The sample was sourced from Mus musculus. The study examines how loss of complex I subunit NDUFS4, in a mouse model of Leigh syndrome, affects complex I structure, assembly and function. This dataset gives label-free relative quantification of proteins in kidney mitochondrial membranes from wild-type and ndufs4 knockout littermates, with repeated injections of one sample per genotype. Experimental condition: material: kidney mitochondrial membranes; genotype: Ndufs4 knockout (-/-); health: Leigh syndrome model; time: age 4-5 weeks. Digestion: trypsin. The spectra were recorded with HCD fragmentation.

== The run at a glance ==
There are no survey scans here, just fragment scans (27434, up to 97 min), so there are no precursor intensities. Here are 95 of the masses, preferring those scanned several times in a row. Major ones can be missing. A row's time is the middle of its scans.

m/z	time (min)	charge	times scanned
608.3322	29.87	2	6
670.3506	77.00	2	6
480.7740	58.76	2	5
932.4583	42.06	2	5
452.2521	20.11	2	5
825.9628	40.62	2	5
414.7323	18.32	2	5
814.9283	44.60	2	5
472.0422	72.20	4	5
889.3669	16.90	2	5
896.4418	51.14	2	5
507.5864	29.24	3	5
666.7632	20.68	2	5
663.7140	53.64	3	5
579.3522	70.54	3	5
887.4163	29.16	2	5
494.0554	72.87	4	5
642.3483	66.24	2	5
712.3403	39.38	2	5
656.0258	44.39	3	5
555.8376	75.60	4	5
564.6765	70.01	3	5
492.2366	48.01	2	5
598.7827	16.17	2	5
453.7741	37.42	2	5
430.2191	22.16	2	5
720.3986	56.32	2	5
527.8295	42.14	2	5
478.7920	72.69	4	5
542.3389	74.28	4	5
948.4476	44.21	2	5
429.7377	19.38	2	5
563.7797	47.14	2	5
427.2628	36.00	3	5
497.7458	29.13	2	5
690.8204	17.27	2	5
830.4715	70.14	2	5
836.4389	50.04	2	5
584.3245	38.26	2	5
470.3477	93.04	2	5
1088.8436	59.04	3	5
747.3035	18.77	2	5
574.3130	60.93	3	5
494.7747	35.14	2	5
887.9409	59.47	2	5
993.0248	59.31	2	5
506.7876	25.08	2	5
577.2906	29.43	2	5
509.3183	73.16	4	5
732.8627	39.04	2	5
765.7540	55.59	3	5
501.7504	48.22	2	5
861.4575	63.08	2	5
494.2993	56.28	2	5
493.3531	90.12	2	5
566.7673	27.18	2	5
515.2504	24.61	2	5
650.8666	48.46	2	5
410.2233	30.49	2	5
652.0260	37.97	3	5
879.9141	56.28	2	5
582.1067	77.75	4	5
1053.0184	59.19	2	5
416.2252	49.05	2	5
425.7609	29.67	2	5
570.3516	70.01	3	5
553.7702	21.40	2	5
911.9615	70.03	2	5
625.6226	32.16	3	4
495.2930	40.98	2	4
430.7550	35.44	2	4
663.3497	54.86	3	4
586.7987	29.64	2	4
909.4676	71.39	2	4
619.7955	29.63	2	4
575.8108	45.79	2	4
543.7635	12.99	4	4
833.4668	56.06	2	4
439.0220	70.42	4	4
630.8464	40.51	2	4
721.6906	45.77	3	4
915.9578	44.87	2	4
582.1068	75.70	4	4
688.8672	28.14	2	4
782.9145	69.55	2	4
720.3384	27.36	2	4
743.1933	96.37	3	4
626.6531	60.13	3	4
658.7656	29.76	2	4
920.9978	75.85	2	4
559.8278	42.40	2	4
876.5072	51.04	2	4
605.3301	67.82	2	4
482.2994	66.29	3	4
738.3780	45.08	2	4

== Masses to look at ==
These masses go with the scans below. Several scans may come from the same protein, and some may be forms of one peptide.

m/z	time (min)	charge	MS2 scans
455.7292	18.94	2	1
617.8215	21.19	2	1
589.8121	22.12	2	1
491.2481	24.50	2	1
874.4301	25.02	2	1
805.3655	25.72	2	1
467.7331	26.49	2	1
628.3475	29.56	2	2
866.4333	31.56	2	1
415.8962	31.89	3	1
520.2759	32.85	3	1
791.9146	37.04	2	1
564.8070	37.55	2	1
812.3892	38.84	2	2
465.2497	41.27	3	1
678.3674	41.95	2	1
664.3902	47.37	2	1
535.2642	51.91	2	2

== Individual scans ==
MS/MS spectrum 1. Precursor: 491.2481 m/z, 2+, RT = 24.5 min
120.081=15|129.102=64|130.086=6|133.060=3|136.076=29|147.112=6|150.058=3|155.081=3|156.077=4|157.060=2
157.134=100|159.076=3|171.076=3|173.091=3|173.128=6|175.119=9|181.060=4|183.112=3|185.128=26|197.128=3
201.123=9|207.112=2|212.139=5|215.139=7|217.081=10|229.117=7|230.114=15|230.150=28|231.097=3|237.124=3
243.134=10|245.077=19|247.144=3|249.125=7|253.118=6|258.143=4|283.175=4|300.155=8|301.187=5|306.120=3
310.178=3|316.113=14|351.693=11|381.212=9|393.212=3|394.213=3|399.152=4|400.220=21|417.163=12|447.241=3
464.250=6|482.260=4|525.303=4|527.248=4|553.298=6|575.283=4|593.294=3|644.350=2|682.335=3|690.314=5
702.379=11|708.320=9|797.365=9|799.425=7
Sequence: ALDEATKYA
Probability: 99%
Ion assignments: 253.118 [y(2)], 381.212 [y(3)], 482.260 [y(4)], 553.298 [y(5)], 682.335 [y(6)], 797.365 [y(7)], 185.128 [b(2)], 300.155 [b(3)], 464.250 [y(4)-H2O], 157.134 [a(2)], 283.175 [int ATK-H2O], 301.187 [int ATK], 316.113 [int DEA], 393.212 [int TKY], 417.163 [int DEAT], 136.076 [Imm-Y]

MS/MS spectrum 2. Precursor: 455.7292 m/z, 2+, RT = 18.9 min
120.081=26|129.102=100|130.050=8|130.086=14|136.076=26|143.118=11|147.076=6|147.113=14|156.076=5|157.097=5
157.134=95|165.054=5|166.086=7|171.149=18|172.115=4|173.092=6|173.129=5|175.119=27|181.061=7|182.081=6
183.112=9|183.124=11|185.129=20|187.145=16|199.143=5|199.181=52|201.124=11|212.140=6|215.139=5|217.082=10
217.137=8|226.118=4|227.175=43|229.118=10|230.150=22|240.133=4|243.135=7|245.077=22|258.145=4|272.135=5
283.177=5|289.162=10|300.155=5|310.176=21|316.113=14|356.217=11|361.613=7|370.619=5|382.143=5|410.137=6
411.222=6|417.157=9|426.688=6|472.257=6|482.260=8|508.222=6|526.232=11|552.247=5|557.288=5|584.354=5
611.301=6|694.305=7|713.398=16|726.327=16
Compared with scan 1, the neutral mass is about 71.04 Da lighter. Shared peaks include that scan's b(2) and b(3). Shifted by that mass: that scan's y(2) to 182.081 (y(1) here), y(3) to 310.176 (y(2) here), y(4) to 411.222 (y(3) here), y(5) to 482.260 (y(4) here), y(6) to 611.301 (y(5) here).
Sequence: ALDEATKY
Probability: 90%
Ion assignments: 182.081 [y(1)], 310.176 [y(2)], 411.222 [y(3)], 482.260 [y(4)], 611.301 [y(5)], 726.327 [y(6)], 185.129 [b(2)], 300.155 [b(3)], 157.134 [a(2)], 316.113 [int DEA], 136.076 [Imm-Y]

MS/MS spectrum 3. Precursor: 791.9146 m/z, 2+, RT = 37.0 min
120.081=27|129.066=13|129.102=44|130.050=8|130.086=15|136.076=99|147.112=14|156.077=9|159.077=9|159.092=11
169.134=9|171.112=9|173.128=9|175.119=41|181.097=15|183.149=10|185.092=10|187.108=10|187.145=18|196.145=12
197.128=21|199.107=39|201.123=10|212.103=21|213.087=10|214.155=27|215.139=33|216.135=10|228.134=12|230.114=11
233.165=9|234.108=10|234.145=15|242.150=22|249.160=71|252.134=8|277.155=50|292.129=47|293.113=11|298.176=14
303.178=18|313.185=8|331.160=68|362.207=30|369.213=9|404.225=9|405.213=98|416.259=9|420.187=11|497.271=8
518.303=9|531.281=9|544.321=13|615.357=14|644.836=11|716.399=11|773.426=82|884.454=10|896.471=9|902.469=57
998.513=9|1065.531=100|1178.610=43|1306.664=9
Sequence: IYQIYEGTAQIQR
Probability: 99%
Ion assignments: 175.119 [y(1)], 303.178 [y(2)], 416.259 [y(3)], 544.321 [y(4)], 615.357 [y(5)], 716.399 [y(6)], 773.426 [y(7)], 902.469 [y(8)], 1065.531 [y(9)], 1178.610 [y(10)], 1306.664 [y(11)], 277.155 [b(2)], 405.213 [b(3)], 884.454 [y(8)-H2O], 644.836 [y(11)-H2O++], 249.160 [a(2)], 159.077 [int GT], 212.103 [int GTA-H2O], 214.155 [int QI-CO], 230.114 [int GTA], 242.150 [int QI], 292.129 [int YQ], 293.113 [int YE], 313.185 [int AQI], 136.076 [Imm-Y]

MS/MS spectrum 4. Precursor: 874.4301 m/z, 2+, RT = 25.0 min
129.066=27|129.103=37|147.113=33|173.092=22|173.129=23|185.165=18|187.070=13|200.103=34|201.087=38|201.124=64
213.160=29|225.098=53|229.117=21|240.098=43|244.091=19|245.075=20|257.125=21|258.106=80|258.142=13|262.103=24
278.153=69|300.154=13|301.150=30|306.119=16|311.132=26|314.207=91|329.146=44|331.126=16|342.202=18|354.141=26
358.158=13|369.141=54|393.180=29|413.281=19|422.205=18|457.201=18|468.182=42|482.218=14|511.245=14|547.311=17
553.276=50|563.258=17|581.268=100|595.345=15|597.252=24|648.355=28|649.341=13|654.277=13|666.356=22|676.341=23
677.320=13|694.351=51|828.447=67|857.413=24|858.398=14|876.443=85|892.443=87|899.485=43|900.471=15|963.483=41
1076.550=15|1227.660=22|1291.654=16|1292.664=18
Sequence: AEGAQGGTIAPM(ox)TGTIEK
Probability: 98%
Ion assignments: 147.113 [y(1)], 547.311 [y(5)], 648.355 [y(6)], 892.443 [y(8)], 963.483 [y(9)], 1076.550 [y(10)], 1291.654 [y(13)], 201.087 [b(2)], 258.106 [b(3)], 329.146 [b(4)], 457.201 [b(5)], 129.103 [y(1)-H2O], 258.142 [y(2)-H2O], 828.447 [y(8)-CH4SO], 899.485 [y(9)-CH4SO], 1227.660 [y(13)-CH4SO], 240.098 [b(3)-H2O], 311.132 [b(4)-H2O], 654.277 [b(8)-H2O], 173.092 [a(2)], 301.150 [a(4)], 257.125 [int GAQ], 1292.664 [y(13) 13C]

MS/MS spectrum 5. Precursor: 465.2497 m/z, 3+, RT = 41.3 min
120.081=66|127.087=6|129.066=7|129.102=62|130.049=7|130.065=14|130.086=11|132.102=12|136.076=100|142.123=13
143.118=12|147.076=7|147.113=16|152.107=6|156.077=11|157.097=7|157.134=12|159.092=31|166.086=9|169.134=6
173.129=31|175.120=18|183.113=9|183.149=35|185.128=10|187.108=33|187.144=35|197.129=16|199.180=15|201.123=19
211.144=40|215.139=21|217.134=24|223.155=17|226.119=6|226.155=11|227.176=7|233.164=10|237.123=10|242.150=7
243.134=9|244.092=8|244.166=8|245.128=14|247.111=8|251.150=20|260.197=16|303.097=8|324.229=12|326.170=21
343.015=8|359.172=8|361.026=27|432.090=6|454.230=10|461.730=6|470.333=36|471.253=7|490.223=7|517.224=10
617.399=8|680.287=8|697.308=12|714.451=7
Sequence: DKSGEYPFPLIK
Probability: 99%
Ion assignments: 147.113 [y(1)], 260.197 [y(2)], 187.144 [y(3)++], 470.333 [y(4)], 617.399 [y(5)], 714.451 [y(6)], 166.086 [b(3)++], 517.224 [b(5)], 680.287 [b(6)], 129.102 [y(1)-H2O], 130.086 [y(1)-NH3], 226.119 [b(2)-H2O], 324.229 [int PLI], 120.081 [Imm-F], 136.076 [Imm-Y]

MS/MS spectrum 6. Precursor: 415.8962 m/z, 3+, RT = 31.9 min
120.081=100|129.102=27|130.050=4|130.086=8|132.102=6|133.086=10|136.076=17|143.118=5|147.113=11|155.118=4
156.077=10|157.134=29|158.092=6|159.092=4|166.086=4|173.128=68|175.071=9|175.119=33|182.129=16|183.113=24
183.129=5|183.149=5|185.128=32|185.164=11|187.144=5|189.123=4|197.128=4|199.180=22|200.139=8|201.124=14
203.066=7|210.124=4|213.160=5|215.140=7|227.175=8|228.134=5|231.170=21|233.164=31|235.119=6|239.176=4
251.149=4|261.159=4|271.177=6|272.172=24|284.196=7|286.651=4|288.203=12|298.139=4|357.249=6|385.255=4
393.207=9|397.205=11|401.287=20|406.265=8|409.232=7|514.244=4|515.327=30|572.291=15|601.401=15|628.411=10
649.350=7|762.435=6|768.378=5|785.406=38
Sequence: FLTVGGVYHPR
Probability: 99%
Ion assignments: 175.119 [y(1)], 272.172 [y(2)], 409.232 [y(3)], 572.291 [y(4)], 286.651 [y(4)++], 785.406 [y(7)], 393.207 [y(7)++], 261.159 [b(2)], 158.092 [y(1)-NH3], 768.378 [y(7)-NH3], 233.164 [a(2)], 120.081 [Imm-F], 136.076 [Imm-Y]

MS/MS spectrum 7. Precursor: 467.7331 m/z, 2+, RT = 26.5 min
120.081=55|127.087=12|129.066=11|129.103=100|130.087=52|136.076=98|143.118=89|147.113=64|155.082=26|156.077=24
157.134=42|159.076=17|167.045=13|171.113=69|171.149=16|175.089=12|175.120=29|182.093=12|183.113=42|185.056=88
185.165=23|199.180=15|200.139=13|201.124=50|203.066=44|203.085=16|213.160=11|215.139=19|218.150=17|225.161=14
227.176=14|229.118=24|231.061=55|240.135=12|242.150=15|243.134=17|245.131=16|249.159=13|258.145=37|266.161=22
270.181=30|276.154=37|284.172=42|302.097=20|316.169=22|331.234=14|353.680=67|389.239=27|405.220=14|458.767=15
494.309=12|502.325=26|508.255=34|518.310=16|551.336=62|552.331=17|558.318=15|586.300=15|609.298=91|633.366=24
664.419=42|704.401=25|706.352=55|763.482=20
Sequence: DDAMLIEK
Probability: 99%
Ion assignments: 147.113 [y(1)], 276.154 [y(2)], 389.239 [y(3)], 502.325 [y(4)], 633.366 [y(5)], 704.401 [y(6)], 231.061 [b(2)], 302.097 [b(3)], 129.103 [y(1)-H2O], 130.087 [y(1)-NH3], 258.145 [y(2)-H2O], 203.066 [a(2)]

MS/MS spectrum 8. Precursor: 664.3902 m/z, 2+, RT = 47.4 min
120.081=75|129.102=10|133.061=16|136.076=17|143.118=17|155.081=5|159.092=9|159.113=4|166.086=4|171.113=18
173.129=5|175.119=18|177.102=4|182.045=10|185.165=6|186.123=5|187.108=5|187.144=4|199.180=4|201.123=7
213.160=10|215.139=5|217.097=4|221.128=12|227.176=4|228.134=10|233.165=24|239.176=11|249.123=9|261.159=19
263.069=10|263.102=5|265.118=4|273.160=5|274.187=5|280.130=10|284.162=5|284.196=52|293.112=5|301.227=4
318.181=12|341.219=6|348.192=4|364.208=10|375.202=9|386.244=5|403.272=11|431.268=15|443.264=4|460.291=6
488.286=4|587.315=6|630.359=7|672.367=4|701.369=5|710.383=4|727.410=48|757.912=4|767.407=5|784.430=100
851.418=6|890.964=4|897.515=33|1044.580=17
Sequence: GIIFIGPPSSAIR
Probability: 99%
Ion assignments: 175.119 [y(1)], 630.359 [y(6)], 727.410 [y(7)], 364.208 [y(7)++], 784.430 [y(8)], 897.515 [y(9)], 1044.580 [y(10)], 171.113 [b(2)], 284.196 [b(3)], 431.268 [b(4)], 710.383 [y(7)-NH3], 767.407 [y(8)-NH3], 143.118 [a(2)], 403.272 [a(4)], 155.081 [int GP], 199.180 [int II-CO], 227.176 [int II], 233.165 [int IF-CO], 261.159 [int IF], 318.181 [int FIG], 120.081 [Imm-F]

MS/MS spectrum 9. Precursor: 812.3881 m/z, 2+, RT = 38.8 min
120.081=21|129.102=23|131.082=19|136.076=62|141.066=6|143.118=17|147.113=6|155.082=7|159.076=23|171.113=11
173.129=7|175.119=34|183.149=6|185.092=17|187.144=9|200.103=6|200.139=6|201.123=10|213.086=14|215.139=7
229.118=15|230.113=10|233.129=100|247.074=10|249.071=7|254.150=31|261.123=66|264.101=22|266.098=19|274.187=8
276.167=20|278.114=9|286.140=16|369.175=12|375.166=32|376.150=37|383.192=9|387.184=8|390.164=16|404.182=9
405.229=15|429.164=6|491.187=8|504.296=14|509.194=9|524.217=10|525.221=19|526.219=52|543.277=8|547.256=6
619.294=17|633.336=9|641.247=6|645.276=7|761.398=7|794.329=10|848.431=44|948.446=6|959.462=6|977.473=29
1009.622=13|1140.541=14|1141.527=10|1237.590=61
Sequence: GTLDPYESQEVMVR
Probability: 99%
Ion assignments: 175.119 [y(1)], 274.187 [y(2)], 405.229 [y(3)], 504.296 [y(4)], 633.336 [y(5)], 761.398 [y(6)], 848.431 [y(7)], 977.473 [y(8)], 1140.541 [y(9)], 1237.590 [y(10)], 619.294 [y(10)++], 159.076 [b(2)], 387.184 [b(4)], 959.462 [y(8)-H2O], 141.066 [b(2)-H2O], 254.150 [b(3)-H2O], 369.175 [b(4)-H2O], 131.082 [a(2)], 376.150 [int DPY], 390.164 [int PYE], 136.076 [Imm-Y]

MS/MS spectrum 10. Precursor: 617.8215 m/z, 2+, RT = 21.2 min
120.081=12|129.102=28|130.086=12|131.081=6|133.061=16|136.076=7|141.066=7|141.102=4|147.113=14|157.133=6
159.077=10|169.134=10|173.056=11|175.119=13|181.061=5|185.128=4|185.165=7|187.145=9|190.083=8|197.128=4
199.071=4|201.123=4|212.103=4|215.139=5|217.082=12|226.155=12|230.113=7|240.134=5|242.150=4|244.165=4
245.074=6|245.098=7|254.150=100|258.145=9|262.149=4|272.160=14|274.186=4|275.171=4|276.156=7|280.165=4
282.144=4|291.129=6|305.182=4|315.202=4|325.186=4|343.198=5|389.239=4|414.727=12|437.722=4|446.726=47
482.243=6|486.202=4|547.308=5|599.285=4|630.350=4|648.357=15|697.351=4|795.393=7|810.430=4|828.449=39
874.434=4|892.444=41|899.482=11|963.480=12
Relative to scan 4, the neutral mass is about 513.22 Da lighter. Recurring here: that scan's y(1), y(5), y(6), y(8) and y(9).
Sequence: GTIAPM(ox)TGTIEK
Probability: 99%
Ion assignments: 147.113 [y(1)], 276.156 [y(2)], 389.239 [y(3)], 547.308 [y(5)], 648.357 [y(6)], 795.393 [y(7)], 892.444 [y(8)], 446.726 [y(8)++], 963.480 [y(9)], 482.243 [y(9)++], 159.077 [b(2)], 272.160 [b(3)], 343.198 [b(4)], 129.102 [y(1)-H2O], 130.086 [y(1)-NH3], 258.145 [y(2)-H2O], 630.350 [y(6)-H2O], 828.449 [y(8)-CH4SO], 874.434 [y(8)-H2O], 414.727 [y(8)-CH4SO++], 437.722 [y(8)-H2O++], 899.482 [y(9)-CH4SO], 141.066 [b(2)-H2O], 254.150 [b(3)-H2O], 325.186 [b(4)-H2O], 131.081 [a(2)], 244.165 [a(3)], 315.202 [a(4)], 157.133 [int IA-CO], 185.128 [int IA], 187.145 [int TI-CO], 197.128 [int TI-H2O], 215.139 [int TI], 245.098 [int PM(ox)]

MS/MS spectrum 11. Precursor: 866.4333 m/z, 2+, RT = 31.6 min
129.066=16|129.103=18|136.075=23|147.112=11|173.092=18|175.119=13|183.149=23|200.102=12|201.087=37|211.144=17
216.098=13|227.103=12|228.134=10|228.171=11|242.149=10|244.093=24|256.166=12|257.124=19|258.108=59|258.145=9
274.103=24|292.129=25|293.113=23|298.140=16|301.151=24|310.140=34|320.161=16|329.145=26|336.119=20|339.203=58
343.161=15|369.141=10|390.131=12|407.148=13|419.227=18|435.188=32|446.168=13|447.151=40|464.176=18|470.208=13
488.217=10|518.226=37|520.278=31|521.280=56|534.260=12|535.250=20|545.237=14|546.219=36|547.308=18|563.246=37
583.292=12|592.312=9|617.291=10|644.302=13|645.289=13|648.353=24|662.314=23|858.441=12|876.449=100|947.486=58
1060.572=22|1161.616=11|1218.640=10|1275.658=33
Against scan 4, the neutral mass is about 15.99 Da lighter. Shared peaks include that scan's b(2), b(3), b(4), y(1), y(5) and y(6). Shifted by that mass: scan 4's y(8) to 876.449, y(9) to 947.486, y(10) to 1060.572, y(13) to 1275.658.
Sequence: AEGAQGGTIAPMTGTIEK
Probability: 99%
Ion assignments: 147.112 [y(1)], 547.308 [y(5)], 648.353 [y(6)], 876.449 [y(8)], 947.486 [y(9)], 1060.572 [y(10)], 1161.616 [y(11)], 1218.640 [y(12)], 1275.658 [y(13)], 201.087 [b(2)], 258.108 [b(3)], 329.145 [b(4)], 129.103 [y(1)-H2O], 258.145 [y(2)-H2O], 858.441 [y(8)-H2O], 173.092 [a(2)], 301.151 [a(4)], 216.098 [int GGT], 257.124 [int GAQ], 488.217 [int PMTGT]

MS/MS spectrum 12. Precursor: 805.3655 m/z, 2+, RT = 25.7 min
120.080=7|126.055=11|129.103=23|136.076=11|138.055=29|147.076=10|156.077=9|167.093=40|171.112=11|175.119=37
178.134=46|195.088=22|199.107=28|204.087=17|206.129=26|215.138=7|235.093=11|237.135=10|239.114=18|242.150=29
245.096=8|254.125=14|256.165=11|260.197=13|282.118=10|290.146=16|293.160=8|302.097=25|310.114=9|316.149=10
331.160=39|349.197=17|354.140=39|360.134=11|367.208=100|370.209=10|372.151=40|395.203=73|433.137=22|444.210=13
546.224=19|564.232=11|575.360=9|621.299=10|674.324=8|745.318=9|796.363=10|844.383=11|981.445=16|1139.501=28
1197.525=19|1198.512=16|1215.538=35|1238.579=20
Sequence: LSGHPEFEAGNVHTD
Probability: 85%
Ion assignments: 235.093 [y(2)], 372.151 [y(3)], 1215.538 [y(11)], 395.203 [b(4)], 621.299 [b(6)], 1139.501 [b(11)], 1238.579 [b(12)], 354.140 [y(3)-H2O], 1197.525 [y(11)-H2O], 1198.512 [y(11)-NH3], 367.208 [a(4)], 796.363 [precursor-H2O++], 282.118 [int SGH], 120.080 [Imm-F]

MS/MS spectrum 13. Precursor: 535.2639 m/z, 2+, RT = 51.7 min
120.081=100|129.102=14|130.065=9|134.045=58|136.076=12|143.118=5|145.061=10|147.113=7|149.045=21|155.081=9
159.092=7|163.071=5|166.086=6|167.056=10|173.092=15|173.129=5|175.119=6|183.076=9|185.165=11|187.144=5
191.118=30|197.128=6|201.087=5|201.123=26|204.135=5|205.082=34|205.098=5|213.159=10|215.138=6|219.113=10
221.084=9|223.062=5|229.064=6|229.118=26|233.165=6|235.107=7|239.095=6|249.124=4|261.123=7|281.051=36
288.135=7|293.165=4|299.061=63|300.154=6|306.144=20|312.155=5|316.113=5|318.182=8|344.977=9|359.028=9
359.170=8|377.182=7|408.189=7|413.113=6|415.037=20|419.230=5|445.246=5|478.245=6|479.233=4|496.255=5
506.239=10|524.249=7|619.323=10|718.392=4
Sequence: AFTGFIVEAD
Probability: 99%
Ion assignments: 134.045 [y(1)], 205.082 [y(2)], 219.113 [b(2)], 377.182 [b(4)], 524.249 [b(5)], 316.113 [y(3)-H2O], 359.170 [b(4)-H2O], 506.239 [b(5)-H2O], 619.323 [b(6)-H2O], 718.392 [b(7)-H2O], 191.118 [a(2)], 496.255 [a(5)], 288.135 [int FTG-H2O], 300.154 [int VEA], 306.144 [int FTG], 318.182 [int GFI], 419.230 [int TGFI], 120.081 [Imm-F]

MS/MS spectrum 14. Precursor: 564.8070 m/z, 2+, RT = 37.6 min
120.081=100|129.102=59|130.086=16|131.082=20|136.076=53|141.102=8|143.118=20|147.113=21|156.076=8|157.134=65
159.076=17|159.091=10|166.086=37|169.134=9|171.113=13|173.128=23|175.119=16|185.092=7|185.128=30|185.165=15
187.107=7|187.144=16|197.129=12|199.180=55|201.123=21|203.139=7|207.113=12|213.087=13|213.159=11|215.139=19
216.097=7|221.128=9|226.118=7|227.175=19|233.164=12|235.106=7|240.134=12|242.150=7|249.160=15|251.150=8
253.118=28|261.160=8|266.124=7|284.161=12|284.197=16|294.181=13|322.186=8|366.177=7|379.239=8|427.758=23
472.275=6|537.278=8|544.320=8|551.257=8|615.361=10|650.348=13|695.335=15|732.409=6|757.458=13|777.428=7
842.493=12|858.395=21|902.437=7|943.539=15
Sequence: LLVEHQGVSF
Probability: 55%
Ion assignments: 166.086 [y(1)], 253.118 [y(2)], 902.437 [y(8)], 227.175 [b(2)], 777.428 [b(7)], 235.106 [y(2)-H2O], 199.180 [a(2)], 366.177 [int VEH], 120.081 [Imm-F]

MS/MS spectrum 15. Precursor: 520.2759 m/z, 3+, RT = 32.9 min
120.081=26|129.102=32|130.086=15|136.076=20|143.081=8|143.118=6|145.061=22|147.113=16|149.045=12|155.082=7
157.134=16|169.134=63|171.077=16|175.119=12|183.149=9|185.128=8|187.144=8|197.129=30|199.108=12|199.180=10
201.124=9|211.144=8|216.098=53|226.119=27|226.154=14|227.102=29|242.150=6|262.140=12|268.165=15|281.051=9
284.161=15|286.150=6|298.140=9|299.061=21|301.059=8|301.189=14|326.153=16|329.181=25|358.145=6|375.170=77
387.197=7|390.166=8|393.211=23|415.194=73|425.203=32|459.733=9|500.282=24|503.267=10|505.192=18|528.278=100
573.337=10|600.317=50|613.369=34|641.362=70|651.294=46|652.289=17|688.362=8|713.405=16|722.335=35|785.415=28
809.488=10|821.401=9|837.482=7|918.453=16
Sequence: REEIIPVAPEYDK
Probability: 99%
Ion assignments: 147.113 [y(1)], 262.140 [y(2)], 425.203 [y(3)], 651.294 [y(5)], 326.153 [y(5)++], 722.335 [y(6)], 821.401 [y(7)], 918.453 [y(8)], 459.733 [y(8)++], 286.150 [b(2)], 415.194 [b(3)], 528.278 [b(4)], 641.362 [b(5)], 837.482 [b(7)], 129.102 [y(1)-H2O], 130.086 [y(1)-NH3], 387.197 [a(3)], 500.282 [a(4)], 613.369 [a(5)], 809.488 [a(7)], 268.165 [int PVA], 298.140 [int APE], 390.166 [int PEY], 505.192 [int PEYD], 136.076 [Imm-Y]

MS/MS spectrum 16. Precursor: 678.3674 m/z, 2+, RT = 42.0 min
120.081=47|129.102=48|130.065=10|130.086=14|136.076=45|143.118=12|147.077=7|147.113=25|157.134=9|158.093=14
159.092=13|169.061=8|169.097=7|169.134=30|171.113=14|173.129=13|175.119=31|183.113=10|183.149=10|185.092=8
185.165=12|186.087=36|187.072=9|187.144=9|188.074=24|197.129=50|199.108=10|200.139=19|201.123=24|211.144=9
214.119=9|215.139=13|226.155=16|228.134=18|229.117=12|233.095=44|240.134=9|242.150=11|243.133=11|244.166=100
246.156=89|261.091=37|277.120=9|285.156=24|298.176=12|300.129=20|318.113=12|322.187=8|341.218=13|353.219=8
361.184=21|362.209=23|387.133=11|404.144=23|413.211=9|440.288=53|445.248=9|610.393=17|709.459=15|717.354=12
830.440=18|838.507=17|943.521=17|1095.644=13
Sequence: MEGSIEVGIPVPK
Probability: 99%
Ion assignments: 147.113 [y(1)], 244.166 [y(2)], 440.288 [y(4)], 610.393 [y(6)], 709.459 [y(7)], 838.507 [y(8)], 1095.644 [y(11)], 261.091 [b(2)], 318.113 [b(3)], 129.102 [y(1)-H2O], 130.086 [y(1)-NH3], 226.155 [y(2)-H2O], 387.133 [b(4)-H2O], 233.095 [a(2)]

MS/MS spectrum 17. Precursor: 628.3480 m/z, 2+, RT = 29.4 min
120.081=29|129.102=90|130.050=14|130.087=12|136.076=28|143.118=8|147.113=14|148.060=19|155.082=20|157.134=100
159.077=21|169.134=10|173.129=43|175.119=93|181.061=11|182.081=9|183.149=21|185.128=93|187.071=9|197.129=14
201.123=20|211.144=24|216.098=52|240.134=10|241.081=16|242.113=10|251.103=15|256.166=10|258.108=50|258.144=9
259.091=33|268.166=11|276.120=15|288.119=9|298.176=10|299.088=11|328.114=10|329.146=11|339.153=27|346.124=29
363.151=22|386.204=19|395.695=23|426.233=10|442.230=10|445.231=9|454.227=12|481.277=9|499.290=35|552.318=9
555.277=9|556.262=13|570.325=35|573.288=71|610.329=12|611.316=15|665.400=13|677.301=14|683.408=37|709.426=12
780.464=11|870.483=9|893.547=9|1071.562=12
Sequence: IAAGEKIPLSQE
Probability: 99%
Ion assignments: 148.060 [y(1)], 276.120 [y(2)], 363.151 [y(3)], 573.288 [y(5)], 1071.562 [y(10)], 185.128 [b(2)], 256.166 [b(3)], 442.230 [b(5)], 570.325 [b(6)], 683.408 [b(7)], 780.464 [b(8)], 893.547 [b(9)], 130.050 [y(1)-H2O], 258.108 [y(2)-H2O], 259.091 [y(2)-NH3], 346.124 [y(3)-NH3], 555.277 [y(5)-H2O], 556.262 [y(5)-NH3], 552.318 [b(6)-H2O], 665.400 [b(7)-H2O], 157.134 [a(2)], 159.077 [int GE-CO], 173.129 [int LS-CO], 183.149 [int IP-CO], 187.071 [int GE], 201.123 [int LS], 211.144 [int IP], 216.098 [int SQ], 240.134 [int EK-H2O], 258.144 [int EK], 298.176 [int PLS], 329.146 [int AAGE], 386.204 [int AGEK], 426.233 [int PLSQ]

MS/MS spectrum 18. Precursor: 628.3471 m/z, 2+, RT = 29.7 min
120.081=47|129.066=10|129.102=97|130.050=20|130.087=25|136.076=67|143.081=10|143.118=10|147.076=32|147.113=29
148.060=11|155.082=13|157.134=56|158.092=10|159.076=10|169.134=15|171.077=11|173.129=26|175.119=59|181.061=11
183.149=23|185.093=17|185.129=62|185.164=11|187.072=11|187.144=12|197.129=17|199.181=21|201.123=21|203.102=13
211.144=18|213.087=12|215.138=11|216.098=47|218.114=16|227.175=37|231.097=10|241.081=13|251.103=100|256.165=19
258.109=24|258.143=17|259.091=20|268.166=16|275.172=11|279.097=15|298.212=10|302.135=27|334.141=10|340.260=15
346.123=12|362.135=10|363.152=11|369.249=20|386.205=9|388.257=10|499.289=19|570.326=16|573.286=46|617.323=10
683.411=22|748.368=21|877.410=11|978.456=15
Same precursor as scan 17 and at about the same time. Recurring here: that scan's b(2), b(3), b(6), b(7), y(1), y(3) and y(5).
Sequence: IAAGEKIPLSQE
Probability: 99%
Ion assignments: 148.060 [y(1)], 363.152 [y(3)], 573.286 [y(5)], 185.129 [b(2)], 256.165 [b(3)], 570.326 [b(6)], 683.411 [b(7)], 130.050 [y(1)-H2O], 258.109 [y(2)-H2O], 259.091 [y(2)-NH3], 346.123 [y(3)-NH3], 157.134 [a(2)], 386.205 [int AGEK]

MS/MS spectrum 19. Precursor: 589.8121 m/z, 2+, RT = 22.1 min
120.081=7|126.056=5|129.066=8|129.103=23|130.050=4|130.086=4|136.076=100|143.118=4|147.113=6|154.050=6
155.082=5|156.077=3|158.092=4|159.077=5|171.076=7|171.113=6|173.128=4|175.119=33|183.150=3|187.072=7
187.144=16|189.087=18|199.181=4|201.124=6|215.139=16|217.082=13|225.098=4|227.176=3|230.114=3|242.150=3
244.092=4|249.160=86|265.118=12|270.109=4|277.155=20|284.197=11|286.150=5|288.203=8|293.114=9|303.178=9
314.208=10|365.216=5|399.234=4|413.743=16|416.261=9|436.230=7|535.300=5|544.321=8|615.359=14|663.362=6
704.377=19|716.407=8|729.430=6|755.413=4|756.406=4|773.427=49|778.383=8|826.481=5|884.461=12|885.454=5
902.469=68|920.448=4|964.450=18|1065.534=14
Against scan 3, the neutral mass is about 404.20 Da lighter. The peaks in common include scan 3's y(2), y(3), y(4), y(5), y(6), y(7), y(8) and y(9).
Sequence: IYEGTAQIQR
Probability: 99%
Ion assignments: 175.119 [y(1)], 303.178 [y(2)], 416.261 [y(3)], 544.321 [y(4)], 615.359 [y(5)], 716.407 [y(6)], 773.427 [y(7)], 902.469 [y(8)], 1065.534 [y(9)], 277.155 [b(2)], 158.092 [y(1)-NH3], 286.150 [y(2)-NH3], 399.234 [y(3)-NH3], 755.413 [y(7)-H2O], 756.406 [y(7)-NH3], 884.461 [y(8)-H2O], 249.160 [a(2)], 159.077 [int GT], 187.072 [int EG], 230.114 [int GTA], 242.150 [int QI], 265.118 [int YE-CO], 293.114 [int YE], 136.076 [Imm-Y]

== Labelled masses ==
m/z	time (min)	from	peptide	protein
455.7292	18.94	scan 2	ALDEATKY	Acadm
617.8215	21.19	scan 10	GTIAPM(ox)TGTIEK	Mccc1
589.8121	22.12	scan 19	IYEGTAQIQR	Acadm
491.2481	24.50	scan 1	ALDEATKYA	Acadm
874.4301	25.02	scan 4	AEGAQGGTIAPM(ox)TGTIEK	Mccc1
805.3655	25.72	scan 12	LSGHPEFEAGNVHTD	Mccc1
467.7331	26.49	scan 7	DDAMLIEK	Mccc1
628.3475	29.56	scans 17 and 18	IAAGEKIPLSQE	Mccc1
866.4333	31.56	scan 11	AEGAQGGTIAPMTGTIEK	Mccc1
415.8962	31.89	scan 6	FLTVGGVYHPR	Mgst3
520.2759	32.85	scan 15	REEIIPVAPEYDK	Acadm
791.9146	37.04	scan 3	IYQIYEGTAQIQR	Acadm
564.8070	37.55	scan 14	LLVEHQGVSF (uncertain)	Acadm, if the peptide is right
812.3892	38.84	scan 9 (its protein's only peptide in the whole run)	GTLDPYESQEVMVR	Pafah2 (rests on one peptide)
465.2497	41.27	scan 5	DKSGEYPFPLIK	Acadm
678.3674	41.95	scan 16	MEGSIEVGIPVPK	Mccc1
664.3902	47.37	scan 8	GIIFIGPPSSAIR	Mccc1
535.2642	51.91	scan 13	AFTGFIVEAD	Acadm

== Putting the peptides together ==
- Scans 1, 2, 3, 5, 13, 15 and 19: 7 peptides of Medium-chain specific acyl-CoA dehydrogenase, mitochondrial (Acadm, P45952). These scans cover residues 57-79, 218-227, 295-303 and 396-408 of its 421 residues. Scan 14 may belong here too.
- Scans 4, 7, 8, 10, 11, 12, 16, 17 and 18: 7 peptides of Methylcrotonoyl-CoA carboxylase subunit alpha, mitochondrial (Mccc1, Q99MR8). These scans cover residues 142-154, 237-244, 358-369, 469-483, 619-631 and 638-655 of its 717 residues.